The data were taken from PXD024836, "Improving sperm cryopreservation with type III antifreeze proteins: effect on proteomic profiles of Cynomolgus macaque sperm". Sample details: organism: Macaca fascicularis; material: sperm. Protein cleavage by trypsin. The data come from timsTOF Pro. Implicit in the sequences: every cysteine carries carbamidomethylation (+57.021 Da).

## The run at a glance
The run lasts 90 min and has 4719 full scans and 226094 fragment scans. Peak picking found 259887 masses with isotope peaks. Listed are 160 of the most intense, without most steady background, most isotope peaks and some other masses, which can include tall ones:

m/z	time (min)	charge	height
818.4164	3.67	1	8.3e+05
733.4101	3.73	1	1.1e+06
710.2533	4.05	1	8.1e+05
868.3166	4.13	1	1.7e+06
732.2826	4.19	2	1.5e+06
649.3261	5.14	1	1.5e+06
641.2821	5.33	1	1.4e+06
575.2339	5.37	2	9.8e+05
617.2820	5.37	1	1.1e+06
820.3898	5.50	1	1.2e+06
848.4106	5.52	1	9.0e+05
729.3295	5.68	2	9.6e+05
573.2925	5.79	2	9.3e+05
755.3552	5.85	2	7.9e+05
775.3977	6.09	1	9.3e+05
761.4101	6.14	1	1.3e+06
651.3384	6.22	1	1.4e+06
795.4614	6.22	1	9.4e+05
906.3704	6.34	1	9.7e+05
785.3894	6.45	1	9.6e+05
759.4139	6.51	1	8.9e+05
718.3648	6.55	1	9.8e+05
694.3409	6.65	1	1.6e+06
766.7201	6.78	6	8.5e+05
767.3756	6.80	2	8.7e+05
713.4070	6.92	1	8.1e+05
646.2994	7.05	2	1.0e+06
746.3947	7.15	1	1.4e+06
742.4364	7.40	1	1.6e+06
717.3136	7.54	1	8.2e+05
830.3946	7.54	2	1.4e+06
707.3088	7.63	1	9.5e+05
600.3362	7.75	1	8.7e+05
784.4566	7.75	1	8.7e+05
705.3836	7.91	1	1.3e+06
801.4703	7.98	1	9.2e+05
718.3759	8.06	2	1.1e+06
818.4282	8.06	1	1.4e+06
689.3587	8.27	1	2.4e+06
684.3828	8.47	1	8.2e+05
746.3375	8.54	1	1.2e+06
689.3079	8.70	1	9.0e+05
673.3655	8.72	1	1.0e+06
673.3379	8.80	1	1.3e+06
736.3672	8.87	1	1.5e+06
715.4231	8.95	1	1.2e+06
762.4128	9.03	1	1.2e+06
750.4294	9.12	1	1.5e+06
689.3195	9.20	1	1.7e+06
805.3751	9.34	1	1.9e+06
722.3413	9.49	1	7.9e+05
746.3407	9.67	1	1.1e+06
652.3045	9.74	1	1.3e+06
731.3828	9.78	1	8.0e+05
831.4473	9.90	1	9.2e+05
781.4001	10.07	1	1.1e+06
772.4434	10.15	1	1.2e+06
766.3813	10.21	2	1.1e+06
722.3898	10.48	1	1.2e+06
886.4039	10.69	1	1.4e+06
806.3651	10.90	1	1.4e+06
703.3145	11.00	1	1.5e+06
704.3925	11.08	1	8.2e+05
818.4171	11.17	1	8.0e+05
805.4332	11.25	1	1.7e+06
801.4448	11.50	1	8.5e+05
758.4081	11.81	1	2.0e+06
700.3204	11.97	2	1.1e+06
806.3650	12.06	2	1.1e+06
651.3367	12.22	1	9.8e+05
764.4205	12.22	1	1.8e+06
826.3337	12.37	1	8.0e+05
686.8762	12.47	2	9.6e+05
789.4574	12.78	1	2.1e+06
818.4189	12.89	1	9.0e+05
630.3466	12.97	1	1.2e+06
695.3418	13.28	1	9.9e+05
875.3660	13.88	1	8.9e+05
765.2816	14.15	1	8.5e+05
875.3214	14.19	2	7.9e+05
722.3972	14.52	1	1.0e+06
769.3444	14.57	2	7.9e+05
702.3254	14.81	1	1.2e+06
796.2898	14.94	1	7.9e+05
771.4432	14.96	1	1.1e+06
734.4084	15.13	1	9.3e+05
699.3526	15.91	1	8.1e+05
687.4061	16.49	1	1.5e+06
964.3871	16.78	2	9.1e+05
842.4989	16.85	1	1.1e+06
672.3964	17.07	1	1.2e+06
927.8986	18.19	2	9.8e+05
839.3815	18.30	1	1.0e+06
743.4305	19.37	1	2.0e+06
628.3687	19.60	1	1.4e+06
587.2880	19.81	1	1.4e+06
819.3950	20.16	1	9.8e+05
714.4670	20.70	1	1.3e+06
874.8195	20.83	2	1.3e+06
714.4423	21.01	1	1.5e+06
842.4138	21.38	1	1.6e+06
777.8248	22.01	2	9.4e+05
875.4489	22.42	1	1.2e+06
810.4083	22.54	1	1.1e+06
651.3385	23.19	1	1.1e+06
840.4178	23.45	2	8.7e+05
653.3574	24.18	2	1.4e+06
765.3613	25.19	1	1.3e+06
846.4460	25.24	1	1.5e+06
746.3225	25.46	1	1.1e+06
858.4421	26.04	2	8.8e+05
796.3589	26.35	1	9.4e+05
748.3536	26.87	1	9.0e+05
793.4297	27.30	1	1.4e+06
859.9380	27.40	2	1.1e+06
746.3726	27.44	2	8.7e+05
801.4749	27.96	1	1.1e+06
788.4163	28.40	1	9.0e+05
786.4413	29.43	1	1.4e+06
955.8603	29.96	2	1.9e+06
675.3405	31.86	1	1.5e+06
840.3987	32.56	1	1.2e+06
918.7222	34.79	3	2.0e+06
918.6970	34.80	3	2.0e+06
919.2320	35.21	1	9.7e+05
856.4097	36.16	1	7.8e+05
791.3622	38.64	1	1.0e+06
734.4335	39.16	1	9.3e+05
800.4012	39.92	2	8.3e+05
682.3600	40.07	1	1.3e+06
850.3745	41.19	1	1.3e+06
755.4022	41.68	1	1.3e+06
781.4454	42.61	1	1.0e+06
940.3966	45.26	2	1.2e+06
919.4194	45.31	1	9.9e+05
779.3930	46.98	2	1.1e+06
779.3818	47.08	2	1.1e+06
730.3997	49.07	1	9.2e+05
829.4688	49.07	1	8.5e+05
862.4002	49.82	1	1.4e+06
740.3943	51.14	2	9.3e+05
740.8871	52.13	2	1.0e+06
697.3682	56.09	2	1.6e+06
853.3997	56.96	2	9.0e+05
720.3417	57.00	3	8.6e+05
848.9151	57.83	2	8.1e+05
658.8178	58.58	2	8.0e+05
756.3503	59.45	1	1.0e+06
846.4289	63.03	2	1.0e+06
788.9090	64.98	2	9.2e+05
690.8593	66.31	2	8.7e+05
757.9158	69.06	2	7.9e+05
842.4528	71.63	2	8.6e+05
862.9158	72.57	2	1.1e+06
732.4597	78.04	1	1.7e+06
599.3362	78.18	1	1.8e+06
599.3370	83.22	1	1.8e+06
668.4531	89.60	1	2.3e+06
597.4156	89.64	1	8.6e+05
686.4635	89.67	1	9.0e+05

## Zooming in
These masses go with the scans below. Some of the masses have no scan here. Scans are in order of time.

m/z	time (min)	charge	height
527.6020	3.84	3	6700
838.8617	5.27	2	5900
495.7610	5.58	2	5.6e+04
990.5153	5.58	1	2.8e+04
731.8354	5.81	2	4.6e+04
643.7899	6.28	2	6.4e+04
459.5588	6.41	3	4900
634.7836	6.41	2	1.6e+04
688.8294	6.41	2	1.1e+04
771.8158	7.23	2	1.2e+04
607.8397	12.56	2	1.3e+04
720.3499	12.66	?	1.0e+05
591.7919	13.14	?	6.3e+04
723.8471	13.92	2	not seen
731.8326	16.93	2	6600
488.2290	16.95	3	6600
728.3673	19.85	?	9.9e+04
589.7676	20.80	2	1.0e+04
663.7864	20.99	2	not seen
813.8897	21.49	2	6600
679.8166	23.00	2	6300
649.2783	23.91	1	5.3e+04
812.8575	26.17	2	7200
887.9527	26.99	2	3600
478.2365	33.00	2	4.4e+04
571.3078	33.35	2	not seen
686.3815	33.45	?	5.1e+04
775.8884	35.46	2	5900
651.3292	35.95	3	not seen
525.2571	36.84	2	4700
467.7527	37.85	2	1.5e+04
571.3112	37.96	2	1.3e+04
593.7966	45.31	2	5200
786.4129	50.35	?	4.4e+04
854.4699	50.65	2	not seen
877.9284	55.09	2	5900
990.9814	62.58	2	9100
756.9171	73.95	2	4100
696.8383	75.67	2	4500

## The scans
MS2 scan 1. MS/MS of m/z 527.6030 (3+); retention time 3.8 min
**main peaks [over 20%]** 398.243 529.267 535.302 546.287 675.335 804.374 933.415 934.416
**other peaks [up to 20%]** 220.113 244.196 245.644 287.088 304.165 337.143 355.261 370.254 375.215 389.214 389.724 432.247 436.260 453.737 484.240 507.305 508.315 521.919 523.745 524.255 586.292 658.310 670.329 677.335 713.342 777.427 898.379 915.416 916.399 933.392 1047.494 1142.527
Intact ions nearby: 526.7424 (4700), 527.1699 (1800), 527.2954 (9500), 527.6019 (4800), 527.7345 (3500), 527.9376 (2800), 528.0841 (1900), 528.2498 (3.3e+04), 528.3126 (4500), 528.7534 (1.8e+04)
Hits:
* RLQHLEEENKER (confidence 0.99)
Fragment annotation: a3 = 370.25, b6^2+ = 389.21, b3 = 398.24, y3 = 432.25, b7^2+ = 453.74, a4 = 507.31, y4-17 = 529.27, b4 = 535.30, y4 = 546.29, y5-17 = 658.31, y5 = 675.34, b6 = 777.43, y6 = 804.37, y7 = 933.42, y7 iso1 = 934.42

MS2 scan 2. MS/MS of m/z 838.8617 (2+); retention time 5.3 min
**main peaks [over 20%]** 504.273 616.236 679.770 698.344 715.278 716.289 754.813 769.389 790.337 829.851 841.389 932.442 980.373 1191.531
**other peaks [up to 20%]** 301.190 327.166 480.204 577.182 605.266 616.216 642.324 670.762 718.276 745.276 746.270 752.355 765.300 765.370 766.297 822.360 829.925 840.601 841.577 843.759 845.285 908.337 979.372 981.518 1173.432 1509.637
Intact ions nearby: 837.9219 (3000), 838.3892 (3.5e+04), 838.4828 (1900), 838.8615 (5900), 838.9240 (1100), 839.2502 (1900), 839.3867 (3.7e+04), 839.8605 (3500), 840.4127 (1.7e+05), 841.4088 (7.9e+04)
Hits:
* PATGCEEYAGHGQATK (confidence 0.99)
Fragment annotation: b4 = 327.17, y5 = 504.27, b6 = 616.24, b13-18^2+ = 670.76, b13^2+ = 679.77, b7 = 745.28, y8-17 = 752.36, y14^2+ = 754.81, y8 = 769.39, y15^2+ = 790.34, prec-18^2+ = 829.85, b8 = 908.34, y9 = 932.44, b9 = 979.37

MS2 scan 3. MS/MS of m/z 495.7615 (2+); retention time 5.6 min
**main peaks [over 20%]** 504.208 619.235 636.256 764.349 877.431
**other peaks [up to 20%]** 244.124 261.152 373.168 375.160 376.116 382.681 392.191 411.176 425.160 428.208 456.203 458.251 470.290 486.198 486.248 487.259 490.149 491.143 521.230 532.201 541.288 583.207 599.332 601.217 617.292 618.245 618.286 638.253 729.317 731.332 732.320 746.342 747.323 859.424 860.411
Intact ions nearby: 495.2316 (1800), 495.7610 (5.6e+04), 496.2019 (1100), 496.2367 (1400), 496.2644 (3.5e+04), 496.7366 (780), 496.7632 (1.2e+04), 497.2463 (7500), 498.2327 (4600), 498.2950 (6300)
Hits:
* ILKDEMNK (confidence 0.99)
Fragment annotation: y2-17 = 244.12, y2 = 261.15, int. KDE = 373.17, y3-17 = 375.16, y6^2+ = 382.68, y3 = 392.19, b4 = 470.29, int. LKDE = 486.25, int. DEMN = 490.15, y4-17 = 504.21, y4 = 521.23, b5 = 599.33, y5-18 = 618.25, y5-17 = 619.24, y5 = 636.26, y6-18 = 746.34, y6-17 = 747.32, y6 = 764.35, y7-18 = 859.42, y7-17 = 860.41, y7 = 877.43

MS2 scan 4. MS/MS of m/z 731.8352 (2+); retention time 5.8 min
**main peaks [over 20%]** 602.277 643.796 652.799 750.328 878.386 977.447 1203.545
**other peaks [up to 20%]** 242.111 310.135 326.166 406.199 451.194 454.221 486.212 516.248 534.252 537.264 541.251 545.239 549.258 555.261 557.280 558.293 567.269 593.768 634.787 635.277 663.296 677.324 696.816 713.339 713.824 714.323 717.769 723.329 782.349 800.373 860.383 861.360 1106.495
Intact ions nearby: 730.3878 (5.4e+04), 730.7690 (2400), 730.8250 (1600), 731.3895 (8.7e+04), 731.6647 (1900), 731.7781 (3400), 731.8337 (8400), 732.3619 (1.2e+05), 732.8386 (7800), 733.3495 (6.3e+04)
Hits:
* ASTPEVQSEQSSGR (confidence 0.99)
Fragment annotation: b3-18 = 242.11, int. PEV = 326.17, y4 = 406.20, int. PEVQ = 454.22, b5 = 486.21, y5-18 = 516.25, y5 = 534.25, int. PEVQS = 541.25, y10-17^2+ = 545.24, b6-18 = 567.27, y11-17^2+ = 593.77, y11^2+ = 602.28, y12-18^2+ = 643.80, y12^2+ = 652.80, y6 = 663.30, b7 = 713.34, y7 = 750.33, b8 = 800.37, y8-18 = 860.38, y8-17 = 861.36, y8 = 878.39, y9 = 977.45, y10 = 1106.50, y11 = 1203.55

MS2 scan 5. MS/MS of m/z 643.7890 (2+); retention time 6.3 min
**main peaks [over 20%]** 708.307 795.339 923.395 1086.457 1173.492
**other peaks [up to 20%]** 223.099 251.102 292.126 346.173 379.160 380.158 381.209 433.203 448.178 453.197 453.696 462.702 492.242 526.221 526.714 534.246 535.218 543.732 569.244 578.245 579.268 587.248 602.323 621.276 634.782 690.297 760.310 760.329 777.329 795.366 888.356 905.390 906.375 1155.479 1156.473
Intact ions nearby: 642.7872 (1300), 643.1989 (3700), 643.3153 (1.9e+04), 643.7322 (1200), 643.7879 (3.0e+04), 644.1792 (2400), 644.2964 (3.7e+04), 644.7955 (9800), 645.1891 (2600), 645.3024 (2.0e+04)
Hits:
* ISYQSSSTEER (confidence 0.99)
Fragment annotation: int. SY = 251.10, int. YQ = 292.13, b3-18 = 346.17, y3 = 433.20, y8-18^2+ = 453.20, y8-18^2+ iso1 = 453.70, b4 = 492.24, y4 = 534.25, y9-17^2+ = 535.22, y9^2+ = 543.73, y10-18^2+ = 578.25, b5 = 579.27, y10^2+ = 587.25, y5 = 621.28, prec-18^2+ = 634.78, y6-18 = 690.30, y6 = 708.31, y7-18 = 777.33, y7 = 795.34, y8-18 = 905.39, y8-17 = 906.38, y8 = 923.40, y9 = 1086.46, y10-18 = 1155.48, y10 = 1173.49

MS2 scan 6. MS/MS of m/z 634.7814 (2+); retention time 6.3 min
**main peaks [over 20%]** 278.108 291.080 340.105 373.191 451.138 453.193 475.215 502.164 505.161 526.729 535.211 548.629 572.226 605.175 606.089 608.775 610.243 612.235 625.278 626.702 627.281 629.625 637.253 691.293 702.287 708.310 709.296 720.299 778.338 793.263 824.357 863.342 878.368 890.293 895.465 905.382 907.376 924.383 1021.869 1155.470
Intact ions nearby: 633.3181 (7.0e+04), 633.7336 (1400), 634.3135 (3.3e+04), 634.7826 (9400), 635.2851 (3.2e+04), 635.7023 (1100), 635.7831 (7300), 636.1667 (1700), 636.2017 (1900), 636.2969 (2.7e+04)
Hits: unknown

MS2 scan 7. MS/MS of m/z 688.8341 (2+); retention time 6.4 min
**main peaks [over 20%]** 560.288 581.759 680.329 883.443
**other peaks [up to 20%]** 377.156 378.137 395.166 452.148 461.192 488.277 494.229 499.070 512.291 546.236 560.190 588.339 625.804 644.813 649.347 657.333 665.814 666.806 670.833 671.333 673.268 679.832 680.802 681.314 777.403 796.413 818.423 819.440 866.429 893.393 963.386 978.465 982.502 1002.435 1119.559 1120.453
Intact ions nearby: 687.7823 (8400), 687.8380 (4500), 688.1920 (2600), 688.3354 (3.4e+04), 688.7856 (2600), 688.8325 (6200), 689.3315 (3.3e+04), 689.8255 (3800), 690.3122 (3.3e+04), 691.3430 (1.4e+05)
Hits:
* QEHVSFHHSIR (confidence 0.99)
Fragment annotation: b3-18 = 377.16, b3-17 = 378.14, b3 = 395.17, b4 = 494.23, y4 = 512.29, y9^2+ = 560.29, y5 = 649.35, prec-18^2+ = 679.83, prec-17^2+ = 680.33, y6 = 796.41, y7-17 = 866.43, y7 = 883.44, y8 = 982.50, b8 = 1002.44, y9 = 1119.56

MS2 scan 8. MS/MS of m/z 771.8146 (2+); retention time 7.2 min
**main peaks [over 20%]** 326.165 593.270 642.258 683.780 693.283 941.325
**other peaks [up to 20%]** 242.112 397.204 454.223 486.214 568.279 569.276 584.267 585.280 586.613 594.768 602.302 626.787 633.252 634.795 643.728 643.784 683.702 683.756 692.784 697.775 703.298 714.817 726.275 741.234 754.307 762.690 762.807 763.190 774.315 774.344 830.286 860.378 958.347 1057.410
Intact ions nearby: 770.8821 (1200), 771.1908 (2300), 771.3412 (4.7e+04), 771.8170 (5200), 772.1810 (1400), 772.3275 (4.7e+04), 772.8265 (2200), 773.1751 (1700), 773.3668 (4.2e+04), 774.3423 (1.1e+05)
Hits:
* ASTPEVQSEQSS[Phospho]GR (confidence 0.40)
* ASTPEVQSEQS[Phospho]SGR (confidence 0.40)
These differ only in where the modification sits.
Fragment annotation, taking the likeliest candidate: b3-18 = 242.11, int. PEV = 326.17, int. PEVQ = 454.22, b5 = 486.21, b6 = 585.28, y11-98^2+ = 593.27, y11-18^2+ = 633.25, y11^2+ = 642.26, y12-98^2+ = 643.78, y12-18^2+ = 683.78, y12^2+ = 692.78, prec-18^2+ = 762.81, y7 = 830.29, y8-98 = 860.38, y8-17 = 941.33, y8 = 958.35, y9 = 1057.41

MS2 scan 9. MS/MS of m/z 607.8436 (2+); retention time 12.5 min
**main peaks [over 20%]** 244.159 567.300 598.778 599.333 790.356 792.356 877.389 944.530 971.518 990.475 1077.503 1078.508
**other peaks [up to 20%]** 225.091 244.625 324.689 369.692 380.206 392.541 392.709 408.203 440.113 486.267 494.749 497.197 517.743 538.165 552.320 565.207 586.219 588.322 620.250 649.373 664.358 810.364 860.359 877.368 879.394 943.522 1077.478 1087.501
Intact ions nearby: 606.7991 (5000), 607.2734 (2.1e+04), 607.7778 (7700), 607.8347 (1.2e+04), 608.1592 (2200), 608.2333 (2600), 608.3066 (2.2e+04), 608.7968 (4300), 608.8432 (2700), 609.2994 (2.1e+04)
Hits:
* VTRPPPPPEPK (confidence 0.25)
Fragment annotation: b6^2+ = 324.69, b9^2+ = 486.27, prec-17^2+ = 599.33, y6 = 664.36, b9 = 971.52

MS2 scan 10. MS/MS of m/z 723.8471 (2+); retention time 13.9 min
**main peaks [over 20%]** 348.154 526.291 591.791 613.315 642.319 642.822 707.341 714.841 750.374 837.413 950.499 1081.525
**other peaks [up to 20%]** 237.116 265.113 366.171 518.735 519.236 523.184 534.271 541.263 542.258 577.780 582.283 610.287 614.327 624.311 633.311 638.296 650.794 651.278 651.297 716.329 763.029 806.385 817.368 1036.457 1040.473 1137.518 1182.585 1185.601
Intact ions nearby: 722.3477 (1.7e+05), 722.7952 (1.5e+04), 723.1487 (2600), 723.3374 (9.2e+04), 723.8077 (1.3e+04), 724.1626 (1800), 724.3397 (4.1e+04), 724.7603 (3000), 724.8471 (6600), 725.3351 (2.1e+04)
Hits:
* YTTMLSHSHLEK (confidence 0.99)
Fragment annotation: b2 = 265.11, b3-18 = 348.15, b3 = 366.17, y4 = 526.29, y9^2+ = 541.26, y10^2+ = 591.79, b5 = 610.29, y5 = 613.32, y11-18^2+ = 633.31, y11^2+ = 642.32, y11^2+ iso1 = 642.82, b11^2+ = 650.79, b11^2+ iso1 = 651.30, prec-18^2+ = 714.84, y6 = 750.37, y7 = 837.41, y8 = 950.50, b9-18 = 1040.47, y9 = 1081.53, y10 = 1182.59

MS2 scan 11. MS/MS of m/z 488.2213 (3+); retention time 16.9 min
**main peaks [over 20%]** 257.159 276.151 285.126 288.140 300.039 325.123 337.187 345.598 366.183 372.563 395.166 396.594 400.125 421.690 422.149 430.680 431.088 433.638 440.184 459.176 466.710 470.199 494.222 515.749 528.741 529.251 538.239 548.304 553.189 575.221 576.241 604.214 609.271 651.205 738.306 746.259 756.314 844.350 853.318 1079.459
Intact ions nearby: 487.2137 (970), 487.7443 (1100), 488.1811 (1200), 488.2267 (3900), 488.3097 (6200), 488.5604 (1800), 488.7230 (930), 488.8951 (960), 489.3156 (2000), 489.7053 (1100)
Hits:
* VFHVHSDFSMEK (confidence 0.85)
Fragment annotation: y2 = 276.15, y4 = 494.22, b9^2+ = 528.74, y6-18 = 738.31, y6 = 756.31

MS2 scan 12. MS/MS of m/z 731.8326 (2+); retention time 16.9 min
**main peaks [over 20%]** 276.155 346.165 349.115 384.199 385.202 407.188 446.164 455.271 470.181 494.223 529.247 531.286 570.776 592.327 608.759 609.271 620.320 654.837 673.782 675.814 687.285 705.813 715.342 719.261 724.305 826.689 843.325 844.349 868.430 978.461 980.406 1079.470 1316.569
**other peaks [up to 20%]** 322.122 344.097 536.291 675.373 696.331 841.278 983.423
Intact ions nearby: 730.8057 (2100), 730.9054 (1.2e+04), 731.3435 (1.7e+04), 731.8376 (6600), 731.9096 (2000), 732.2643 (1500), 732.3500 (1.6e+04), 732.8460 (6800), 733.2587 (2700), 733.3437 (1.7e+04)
Hits:
* VFHVHSDFSMEK (confidence 0.99)
Fragment annotation: y2 = 276.16, b3 = 384.20, y3 = 407.19, y4 = 494.22, a5 = 592.33, y10^2+ = 608.76, b5 = 620.32, y11-17^2+ = 673.78, y8 = 980.41, y9 = 1079.47, b11 = 1316.57

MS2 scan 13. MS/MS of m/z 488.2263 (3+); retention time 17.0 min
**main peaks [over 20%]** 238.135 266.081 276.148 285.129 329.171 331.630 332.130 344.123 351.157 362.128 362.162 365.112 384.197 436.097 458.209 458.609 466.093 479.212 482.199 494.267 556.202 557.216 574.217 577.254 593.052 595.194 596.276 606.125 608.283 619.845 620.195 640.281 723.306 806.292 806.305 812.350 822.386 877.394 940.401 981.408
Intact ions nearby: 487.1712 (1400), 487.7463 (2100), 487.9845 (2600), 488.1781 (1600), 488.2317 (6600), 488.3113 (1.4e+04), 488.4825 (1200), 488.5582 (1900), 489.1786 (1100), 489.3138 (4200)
Hits:
* VFHVHSDFSMEK (confidence 0.60)
Fragment annotation: b3 = 384.20, y8-17^2+ = 482.20, b7 = 822.39

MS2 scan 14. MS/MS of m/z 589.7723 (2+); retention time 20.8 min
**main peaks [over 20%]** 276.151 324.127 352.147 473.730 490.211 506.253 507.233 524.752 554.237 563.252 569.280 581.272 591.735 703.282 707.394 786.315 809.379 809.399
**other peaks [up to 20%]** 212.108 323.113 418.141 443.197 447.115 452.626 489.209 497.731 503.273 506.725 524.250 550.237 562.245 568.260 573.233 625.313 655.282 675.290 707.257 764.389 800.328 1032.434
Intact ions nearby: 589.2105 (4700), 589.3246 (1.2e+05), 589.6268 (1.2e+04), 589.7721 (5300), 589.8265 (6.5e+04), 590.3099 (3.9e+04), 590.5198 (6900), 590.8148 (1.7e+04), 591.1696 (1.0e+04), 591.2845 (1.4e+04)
Hits:
* MTHGEFTVEK (confidence 0.99)
Fragment annotation: y2 = 276.15, int. HGE = 324.13, b6^2+ = 352.15, b8-18^2+ = 443.20, y8^2+ = 473.73, y9^2+ = 524.25, y9^2+ iso1 = 524.75, prec-17^2+ = 581.27, b6 = 703.28, b7-18 = 786.32, y7 = 809.40, b9 = 1032.43

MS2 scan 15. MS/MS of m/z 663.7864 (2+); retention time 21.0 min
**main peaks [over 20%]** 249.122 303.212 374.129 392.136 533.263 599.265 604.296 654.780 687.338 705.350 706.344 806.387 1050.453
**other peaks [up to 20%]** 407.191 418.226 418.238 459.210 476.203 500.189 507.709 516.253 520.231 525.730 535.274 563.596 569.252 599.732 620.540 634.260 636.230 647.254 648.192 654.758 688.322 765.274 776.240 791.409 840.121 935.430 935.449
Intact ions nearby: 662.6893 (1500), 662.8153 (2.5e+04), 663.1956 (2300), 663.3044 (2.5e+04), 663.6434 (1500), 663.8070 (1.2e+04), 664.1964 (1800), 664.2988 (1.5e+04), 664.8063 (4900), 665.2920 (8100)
Hits:
* EFDETTADDRK (confidence 0.99)
Fragment annotation: a2 = 249.12, y2 = 303.21, b3-18 = 374.13, b3 = 392.14, y3 = 418.24, y8-18^2+ = 459.21, y9^2+ = 525.73, y4 = 533.26, y10^2+ = 599.27, y5 = 604.30, prec-18^2+ = 654.78, y6-18 = 687.34, y6-17 = 688.32, y6 = 705.35, y7 = 806.39, y8 = 935.45, y9 = 1050.45

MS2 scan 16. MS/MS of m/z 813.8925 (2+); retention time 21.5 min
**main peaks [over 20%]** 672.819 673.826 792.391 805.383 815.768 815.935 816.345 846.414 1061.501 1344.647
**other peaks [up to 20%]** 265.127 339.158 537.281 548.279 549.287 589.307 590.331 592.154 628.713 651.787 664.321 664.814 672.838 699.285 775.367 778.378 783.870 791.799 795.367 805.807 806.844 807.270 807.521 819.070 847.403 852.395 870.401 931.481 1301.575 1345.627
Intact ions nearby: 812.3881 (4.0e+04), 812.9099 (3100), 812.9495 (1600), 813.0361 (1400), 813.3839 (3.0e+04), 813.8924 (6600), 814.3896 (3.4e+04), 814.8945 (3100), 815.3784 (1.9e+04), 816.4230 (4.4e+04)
Hits:
* APNPSVSQAWK[Carbamyl]QDR (confidence 0.40)
Fragment annotation: b3-18 = 265.13, b6-18 = 548.28, y4 = 589.31, y11-17^2+ = 664.32, y11^2+ = 672.84, y5 = 775.37, y13^2+ = 778.38, prec-17^2+ = 805.38, y6 = 846.41, y8 = 1061.50, y11 = 1344.65

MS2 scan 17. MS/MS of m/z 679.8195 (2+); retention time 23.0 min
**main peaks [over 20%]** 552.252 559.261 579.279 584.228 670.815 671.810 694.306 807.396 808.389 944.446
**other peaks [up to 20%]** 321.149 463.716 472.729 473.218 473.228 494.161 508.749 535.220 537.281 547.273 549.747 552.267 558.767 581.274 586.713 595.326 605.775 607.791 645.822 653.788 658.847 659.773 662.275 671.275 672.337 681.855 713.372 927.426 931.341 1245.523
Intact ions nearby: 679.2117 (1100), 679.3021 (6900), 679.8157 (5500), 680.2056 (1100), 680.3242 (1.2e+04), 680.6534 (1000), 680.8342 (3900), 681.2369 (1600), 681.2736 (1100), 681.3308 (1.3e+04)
Hits:
* QNTAHLDQFER (confidence 0.99)
Fragment annotation: y7-18^2+ = 463.72, y7^2+ = 472.73, y7^2+ iso1 = 473.23, b5-17 = 535.22, b5 = 552.25, y9^2+ = 558.77, y4 = 579.28, prec-18^2+ = 670.82, y5 = 694.31, y6 = 807.40, y7-17 = 927.43, y7 = 944.45

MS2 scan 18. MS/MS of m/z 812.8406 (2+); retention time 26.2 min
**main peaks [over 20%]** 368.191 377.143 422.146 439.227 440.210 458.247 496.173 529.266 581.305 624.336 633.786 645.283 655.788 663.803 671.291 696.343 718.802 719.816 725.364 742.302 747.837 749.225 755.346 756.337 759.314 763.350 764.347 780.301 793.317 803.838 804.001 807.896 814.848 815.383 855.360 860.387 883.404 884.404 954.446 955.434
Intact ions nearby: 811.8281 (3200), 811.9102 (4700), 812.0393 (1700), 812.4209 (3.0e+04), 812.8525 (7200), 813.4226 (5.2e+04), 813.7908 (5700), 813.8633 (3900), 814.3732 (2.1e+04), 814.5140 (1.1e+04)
Hits:
* STMGYMAQSTQYEK (confidence 0.85)
Fragment annotation: b4 = 377.14, y12^2+ = 718.80, y6 = 755.35, prec-18^2+ = 803.84, y7 = 883.40, y7 iso1 = 884.40, y8 = 954.45

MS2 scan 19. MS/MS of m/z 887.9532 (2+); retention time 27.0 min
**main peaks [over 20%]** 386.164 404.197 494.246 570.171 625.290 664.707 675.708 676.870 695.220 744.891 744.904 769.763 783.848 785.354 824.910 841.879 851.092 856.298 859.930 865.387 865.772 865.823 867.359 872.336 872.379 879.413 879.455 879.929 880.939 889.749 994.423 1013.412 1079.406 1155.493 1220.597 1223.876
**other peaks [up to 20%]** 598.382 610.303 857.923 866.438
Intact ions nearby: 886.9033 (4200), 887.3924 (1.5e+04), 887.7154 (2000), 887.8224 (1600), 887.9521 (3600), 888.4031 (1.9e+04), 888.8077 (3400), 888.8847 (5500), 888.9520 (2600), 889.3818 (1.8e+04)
Hits:
* KPISELLMHTGETYR (confidence 0.60)
* ARLGRQVDSMWAEQK (confidence 0.10)
More than one sequence is compatible with the scan.
Fragment annotation, taking the likeliest candidate: y5 = 625.29, prec-17^2+ = 879.46, y8 = 994.42, y10 = 1220.60

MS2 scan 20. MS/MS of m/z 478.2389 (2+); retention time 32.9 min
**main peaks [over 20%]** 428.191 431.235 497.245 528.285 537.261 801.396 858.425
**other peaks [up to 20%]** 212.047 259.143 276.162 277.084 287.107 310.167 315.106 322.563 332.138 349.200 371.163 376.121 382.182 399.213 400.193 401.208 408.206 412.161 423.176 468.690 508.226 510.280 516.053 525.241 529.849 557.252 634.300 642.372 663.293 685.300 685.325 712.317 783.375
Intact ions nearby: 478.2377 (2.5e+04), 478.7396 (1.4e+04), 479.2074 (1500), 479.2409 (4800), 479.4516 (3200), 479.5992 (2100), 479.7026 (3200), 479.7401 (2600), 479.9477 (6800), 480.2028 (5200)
Hits:
* PGCLPHFK (confidence 0.98)
Fragment annotation: b3 = 315.11, int. PHF = 382.18, a4 = 400.19, b4 = 428.19, y3 = 431.24, a5 = 497.25, int. CLPH = 508.23, b5 = 525.24, y4 = 528.29, y6 = 801.40, y7 = 858.43

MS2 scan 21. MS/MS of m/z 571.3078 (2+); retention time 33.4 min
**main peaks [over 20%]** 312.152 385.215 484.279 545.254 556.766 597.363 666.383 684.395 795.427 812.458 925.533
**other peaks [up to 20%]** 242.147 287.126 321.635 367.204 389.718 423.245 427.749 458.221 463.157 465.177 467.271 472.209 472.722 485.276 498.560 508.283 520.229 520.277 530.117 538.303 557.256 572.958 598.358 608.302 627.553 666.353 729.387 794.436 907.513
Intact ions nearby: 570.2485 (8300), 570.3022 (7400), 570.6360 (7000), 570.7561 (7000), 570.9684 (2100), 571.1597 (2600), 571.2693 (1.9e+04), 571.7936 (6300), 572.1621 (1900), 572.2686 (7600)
Hits:
* DTLQSLVHTK (confidence 0.99)
Fragment annotation: int. LQ = 242.15, b3-18 = 312.15, y3-18 = 367.20, y3 = 385.22, b4 = 458.22, y4 = 484.28, b5 = 545.25, y5 = 597.36, y6-18 = 666.38, y6 = 684.40, y7-18 = 794.44, y7-17 = 795.43, y7 = 812.46, y8-18 = 907.51, y8 = 925.53

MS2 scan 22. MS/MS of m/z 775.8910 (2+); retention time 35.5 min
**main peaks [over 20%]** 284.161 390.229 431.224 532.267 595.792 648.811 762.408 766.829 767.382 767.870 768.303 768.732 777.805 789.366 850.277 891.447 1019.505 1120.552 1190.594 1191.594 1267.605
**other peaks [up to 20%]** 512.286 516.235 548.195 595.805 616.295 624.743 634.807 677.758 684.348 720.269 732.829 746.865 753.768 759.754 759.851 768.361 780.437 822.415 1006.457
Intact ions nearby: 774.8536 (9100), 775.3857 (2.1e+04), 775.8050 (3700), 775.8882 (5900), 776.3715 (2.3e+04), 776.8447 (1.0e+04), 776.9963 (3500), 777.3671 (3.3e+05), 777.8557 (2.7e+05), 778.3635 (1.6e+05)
Hits:
* SPVFTQEPQFSGVK (confidence 0.90)
Fragment annotation: b3 = 284.16, y4 = 390.23, b4 = 431.22, b5 = 532.27, y7 = 762.41, prec-17^2+ = 767.38, b7 = 789.37, y8 = 891.45, y9 = 1019.51, y10 = 1120.55, y11 = 1267.61

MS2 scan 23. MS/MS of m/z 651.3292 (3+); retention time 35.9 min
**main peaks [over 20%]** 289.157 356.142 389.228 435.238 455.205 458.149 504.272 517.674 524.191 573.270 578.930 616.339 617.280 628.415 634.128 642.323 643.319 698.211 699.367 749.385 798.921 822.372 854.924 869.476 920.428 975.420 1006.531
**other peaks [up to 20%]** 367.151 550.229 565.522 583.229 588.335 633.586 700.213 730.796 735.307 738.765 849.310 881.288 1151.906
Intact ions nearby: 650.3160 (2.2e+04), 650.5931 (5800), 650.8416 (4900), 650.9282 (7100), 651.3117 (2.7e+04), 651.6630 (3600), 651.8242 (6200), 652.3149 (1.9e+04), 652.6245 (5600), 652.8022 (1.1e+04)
Hits:
* PEEVTIYNHPGVQAELR (confidence 0.90)
Fragment annotation: b3 = 356.14, y8^2+ = 435.24, b4 = 455.21, y5 = 616.34, y11^2+ = 642.32, y13^2+ = 749.39, y14^2+ = 798.92, y15-17^2+ = 854.92, y8 = 869.48, y9 = 1006.53

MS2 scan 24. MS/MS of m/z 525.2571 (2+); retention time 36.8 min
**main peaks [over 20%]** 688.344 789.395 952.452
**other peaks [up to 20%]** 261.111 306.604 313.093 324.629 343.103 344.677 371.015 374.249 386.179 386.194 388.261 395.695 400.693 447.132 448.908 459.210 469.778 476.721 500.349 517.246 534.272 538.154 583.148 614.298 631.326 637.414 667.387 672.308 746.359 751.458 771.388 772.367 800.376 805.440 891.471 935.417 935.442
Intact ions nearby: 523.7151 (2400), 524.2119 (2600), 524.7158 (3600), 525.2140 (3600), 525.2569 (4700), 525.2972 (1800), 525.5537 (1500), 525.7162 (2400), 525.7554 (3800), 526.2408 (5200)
Hits:
* PYTGPCKAR (confidence 0.99)
Fragment annotation: y6^2+ = 344.68, y3 = 374.25, int. PCK = 386.18, y7-18^2+ = 386.19, y4-17 = 517.25, y4 = 534.27, y5-17 = 614.30, y5 = 631.33, y6 = 688.34, y7-18 = 771.39, y7-17 = 772.37, y7 = 789.40, y8-17 = 935.44, y8 = 952.45

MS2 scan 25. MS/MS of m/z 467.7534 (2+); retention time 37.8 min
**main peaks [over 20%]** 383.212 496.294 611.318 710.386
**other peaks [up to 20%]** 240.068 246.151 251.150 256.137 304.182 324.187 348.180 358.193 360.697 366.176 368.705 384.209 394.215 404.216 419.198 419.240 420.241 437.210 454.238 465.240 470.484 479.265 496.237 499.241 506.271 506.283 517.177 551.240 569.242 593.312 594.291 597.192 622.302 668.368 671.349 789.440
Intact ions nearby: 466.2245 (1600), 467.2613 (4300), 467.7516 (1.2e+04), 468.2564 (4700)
Hits: unknown

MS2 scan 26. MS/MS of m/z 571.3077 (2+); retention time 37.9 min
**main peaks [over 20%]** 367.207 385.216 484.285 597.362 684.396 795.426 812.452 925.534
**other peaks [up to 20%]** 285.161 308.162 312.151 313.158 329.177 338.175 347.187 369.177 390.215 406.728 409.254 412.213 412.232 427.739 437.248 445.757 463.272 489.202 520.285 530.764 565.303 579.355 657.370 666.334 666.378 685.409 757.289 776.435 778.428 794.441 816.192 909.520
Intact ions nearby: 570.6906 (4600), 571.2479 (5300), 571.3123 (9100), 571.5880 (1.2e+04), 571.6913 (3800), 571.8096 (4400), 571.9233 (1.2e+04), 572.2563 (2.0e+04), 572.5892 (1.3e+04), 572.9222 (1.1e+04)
The same precursor as scan 21, but 5 min later. The peaks in common include scan 21's y3, y4, y5, y6, y7 and y8.
Hits:
* DTLQSLVHTK (confidence 0.99)
Fragment annotation: b3-18 = 312.15, int. LQS = 329.18, y3-18 = 367.21, y3 = 385.22, y7^2+ = 406.73, int. SLVH = 437.25, y8^2+ = 463.27, y4 = 484.29, y5-18 = 579.36, y5 = 597.36, y6-18 = 666.38, y6 = 684.40, y7-18 = 794.44, y7-17 = 795.43, y7 = 812.45, y8 = 925.53

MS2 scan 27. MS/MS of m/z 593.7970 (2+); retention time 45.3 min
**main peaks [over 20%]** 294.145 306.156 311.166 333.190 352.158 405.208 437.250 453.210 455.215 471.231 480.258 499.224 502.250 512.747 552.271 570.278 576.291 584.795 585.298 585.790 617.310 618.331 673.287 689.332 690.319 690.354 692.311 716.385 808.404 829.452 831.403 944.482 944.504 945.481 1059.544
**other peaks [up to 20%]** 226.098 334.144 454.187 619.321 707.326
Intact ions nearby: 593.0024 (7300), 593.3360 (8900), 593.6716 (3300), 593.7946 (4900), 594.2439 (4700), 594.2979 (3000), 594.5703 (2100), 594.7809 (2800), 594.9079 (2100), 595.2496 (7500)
Hits:
* QNLDVHFWK (confidence 0.99)
Fragment annotation: y2 = 333.19, int. DVH = 352.16, b4-18 = 453.21, b4-17 = 454.19, y3 = 480.26, int. DVHF = 499.22, b5-18 = 552.27, b5 = 570.28, prec-18^2+ = 584.80, prec-17^2+ = 585.30, y4 = 617.31, b6-18 = 689.33, b6-17 = 690.32, y5 = 716.39, y6 = 831.40, y7 = 944.50

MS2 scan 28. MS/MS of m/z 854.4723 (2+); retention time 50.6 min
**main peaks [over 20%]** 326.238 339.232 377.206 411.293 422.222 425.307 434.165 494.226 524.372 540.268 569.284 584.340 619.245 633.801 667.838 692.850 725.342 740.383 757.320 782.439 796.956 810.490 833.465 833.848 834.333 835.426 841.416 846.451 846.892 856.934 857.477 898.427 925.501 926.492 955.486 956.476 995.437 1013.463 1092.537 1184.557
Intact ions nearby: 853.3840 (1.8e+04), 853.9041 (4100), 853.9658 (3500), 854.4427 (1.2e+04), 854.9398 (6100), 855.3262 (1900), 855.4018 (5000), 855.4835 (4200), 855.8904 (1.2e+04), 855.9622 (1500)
Hits:
* VIIVVK[Carbamyl]DGPGFYTTR (confidence 0.90)
Fragment annotation: b3 = 326.24, y3 = 377.21, b4 = 425.31, b5 = 524.37, y4 = 540.27, y11-17^2+ = 633.80, b7 = 810.49, y7 = 841.42, y8 = 898.43, y9-18 = 995.44, y9 = 1013.46, y10 = 1184.56

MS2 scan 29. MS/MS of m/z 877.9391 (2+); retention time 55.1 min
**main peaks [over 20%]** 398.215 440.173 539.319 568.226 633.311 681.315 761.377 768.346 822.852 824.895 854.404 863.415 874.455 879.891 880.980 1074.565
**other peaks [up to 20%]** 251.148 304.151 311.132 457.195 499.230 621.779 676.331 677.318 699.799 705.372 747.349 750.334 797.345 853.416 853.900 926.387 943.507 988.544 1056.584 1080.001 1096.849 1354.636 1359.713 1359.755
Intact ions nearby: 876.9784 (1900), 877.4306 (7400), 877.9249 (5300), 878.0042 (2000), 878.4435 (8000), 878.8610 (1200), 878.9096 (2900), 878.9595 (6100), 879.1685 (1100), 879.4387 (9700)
Hits:
* [Gln->pyro-Glu]-QQAEQISILQTEVER (confidence 0.99)
Fragment annotation: b3 = 311.13, b4 = 440.17, b5 = 568.23, y5 = 633.31, b6 = 681.32, b7-18 = 750.33, y6 = 761.38, b7 = 768.35, b8-18 = 863.42, y7 = 874.46, y9 = 1074.57

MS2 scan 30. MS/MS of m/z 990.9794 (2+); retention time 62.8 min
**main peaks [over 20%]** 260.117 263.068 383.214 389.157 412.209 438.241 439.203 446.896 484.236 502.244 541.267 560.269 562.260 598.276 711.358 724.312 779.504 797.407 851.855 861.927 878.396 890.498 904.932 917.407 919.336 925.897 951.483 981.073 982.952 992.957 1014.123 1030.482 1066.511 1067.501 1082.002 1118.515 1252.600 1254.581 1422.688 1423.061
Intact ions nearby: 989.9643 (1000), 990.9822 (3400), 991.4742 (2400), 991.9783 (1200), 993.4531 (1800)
Hits:
* TASELGGLWDSGIQEVYR (confidence 0.90)
Fragment annotation: b4 = 389.16, b5-18 = 484.24, b5 = 502.24, b6-18 = 541.27, b7-18 = 598.28, b8-18 = 711.36, y16^2+ = 904.93, y8 = 951.48, b10 = 1030.48, y9 = 1066.51, y10 = 1252.60, y12 = 1422.69

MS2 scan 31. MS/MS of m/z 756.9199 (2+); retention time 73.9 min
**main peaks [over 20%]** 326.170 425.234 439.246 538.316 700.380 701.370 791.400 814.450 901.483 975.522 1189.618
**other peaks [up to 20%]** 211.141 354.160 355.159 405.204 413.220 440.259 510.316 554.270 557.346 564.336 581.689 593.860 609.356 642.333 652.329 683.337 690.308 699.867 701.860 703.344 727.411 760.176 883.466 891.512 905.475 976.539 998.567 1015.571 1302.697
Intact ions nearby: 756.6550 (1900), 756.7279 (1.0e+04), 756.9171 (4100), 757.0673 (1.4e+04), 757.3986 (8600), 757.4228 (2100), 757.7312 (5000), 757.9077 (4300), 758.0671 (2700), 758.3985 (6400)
Hits:
* LPLDVAIECLTLR (confidence 0.99)
Fragment annotation: b2 = 211.14, int. PLD = 326.17, int. PLDV = 425.23, b4 = 439.25, b5 = 538.32, b6 = 609.36, y12^2+ = 700.38, y6 = 791.40, y8 = 975.52, y10 = 1189.62, y11 = 1302.70

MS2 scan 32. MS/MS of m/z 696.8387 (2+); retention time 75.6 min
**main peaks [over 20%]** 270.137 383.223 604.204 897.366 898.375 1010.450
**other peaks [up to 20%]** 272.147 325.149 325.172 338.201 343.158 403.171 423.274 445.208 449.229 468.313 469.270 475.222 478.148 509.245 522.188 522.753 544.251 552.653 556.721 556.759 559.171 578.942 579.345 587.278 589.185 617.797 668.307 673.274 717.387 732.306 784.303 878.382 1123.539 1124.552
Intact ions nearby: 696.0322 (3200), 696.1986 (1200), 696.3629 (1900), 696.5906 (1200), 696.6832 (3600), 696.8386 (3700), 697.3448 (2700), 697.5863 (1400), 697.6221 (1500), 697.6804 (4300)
Hits:
* [Acetyl]-VQIINDMNEFK (confidence 0.90)
Fragment annotation: b2 = 270.14, int. IND = 343.16, b3 = 383.22, int. QIIN = 469.27, y10-17^2+ = 617.80, y5 = 668.31, y7 = 897.37, y8 = 1010.45, y9 = 1123.54, y9 iso1 = 1124.55

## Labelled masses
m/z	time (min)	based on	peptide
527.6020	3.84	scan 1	RLQHLEEENKER
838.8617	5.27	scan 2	PATGCEEYAGHGQATK
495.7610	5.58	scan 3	ILKDEMNK
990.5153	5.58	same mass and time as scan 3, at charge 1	ILKDEMNK
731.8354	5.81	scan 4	ASTPEVQSEQSSGR
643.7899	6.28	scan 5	ISYQSSSTEER
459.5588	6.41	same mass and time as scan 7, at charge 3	QEHVSFHHSIR
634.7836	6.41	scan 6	unknown
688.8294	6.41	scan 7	QEHVSFHHSIR
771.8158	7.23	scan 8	ASTPEVQSEQSS[Phospho]GR (only a guess)
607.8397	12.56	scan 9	VTRPPPPPEPK (only a guess)
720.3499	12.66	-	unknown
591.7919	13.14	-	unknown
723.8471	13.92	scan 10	YTTMLSHSHLEK
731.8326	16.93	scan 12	VFHVHSDFSMEK
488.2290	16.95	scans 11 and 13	VFHVHSDFSMEK
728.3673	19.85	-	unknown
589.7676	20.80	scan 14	MTHGEFTVEK
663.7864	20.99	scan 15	EFDETTADDRK
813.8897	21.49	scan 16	APNPSVSQAWK[Carbamyl]QDR (only a guess)
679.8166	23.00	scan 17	QNTAHLDQFER
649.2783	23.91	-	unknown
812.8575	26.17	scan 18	STMGYMAQSTQYEK
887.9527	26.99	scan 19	KPISELLMHTGETYR (uncertain)
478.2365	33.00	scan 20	PGCLPHFK
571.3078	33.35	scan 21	DTLQSLVHTK
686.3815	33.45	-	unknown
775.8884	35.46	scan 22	SPVFTQEPQFSGVK
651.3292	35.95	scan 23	PEEVTIYNHPGVQAELR
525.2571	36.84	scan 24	PYTGPCKAR
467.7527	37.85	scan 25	unknown
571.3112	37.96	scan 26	DTLQSLVHTK
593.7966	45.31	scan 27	QNLDVHFWK
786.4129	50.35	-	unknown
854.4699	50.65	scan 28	VIIVVK[Carbamyl]DGPGFYTTR
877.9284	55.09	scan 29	[Gln->pyro-Glu]-QQAEQISILQTEVER
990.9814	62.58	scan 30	TASELGGLWDSGIQEVYR
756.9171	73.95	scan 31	LPLDVAIECLTLR
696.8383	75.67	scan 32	[Acetyl]-VQIINDMNEFK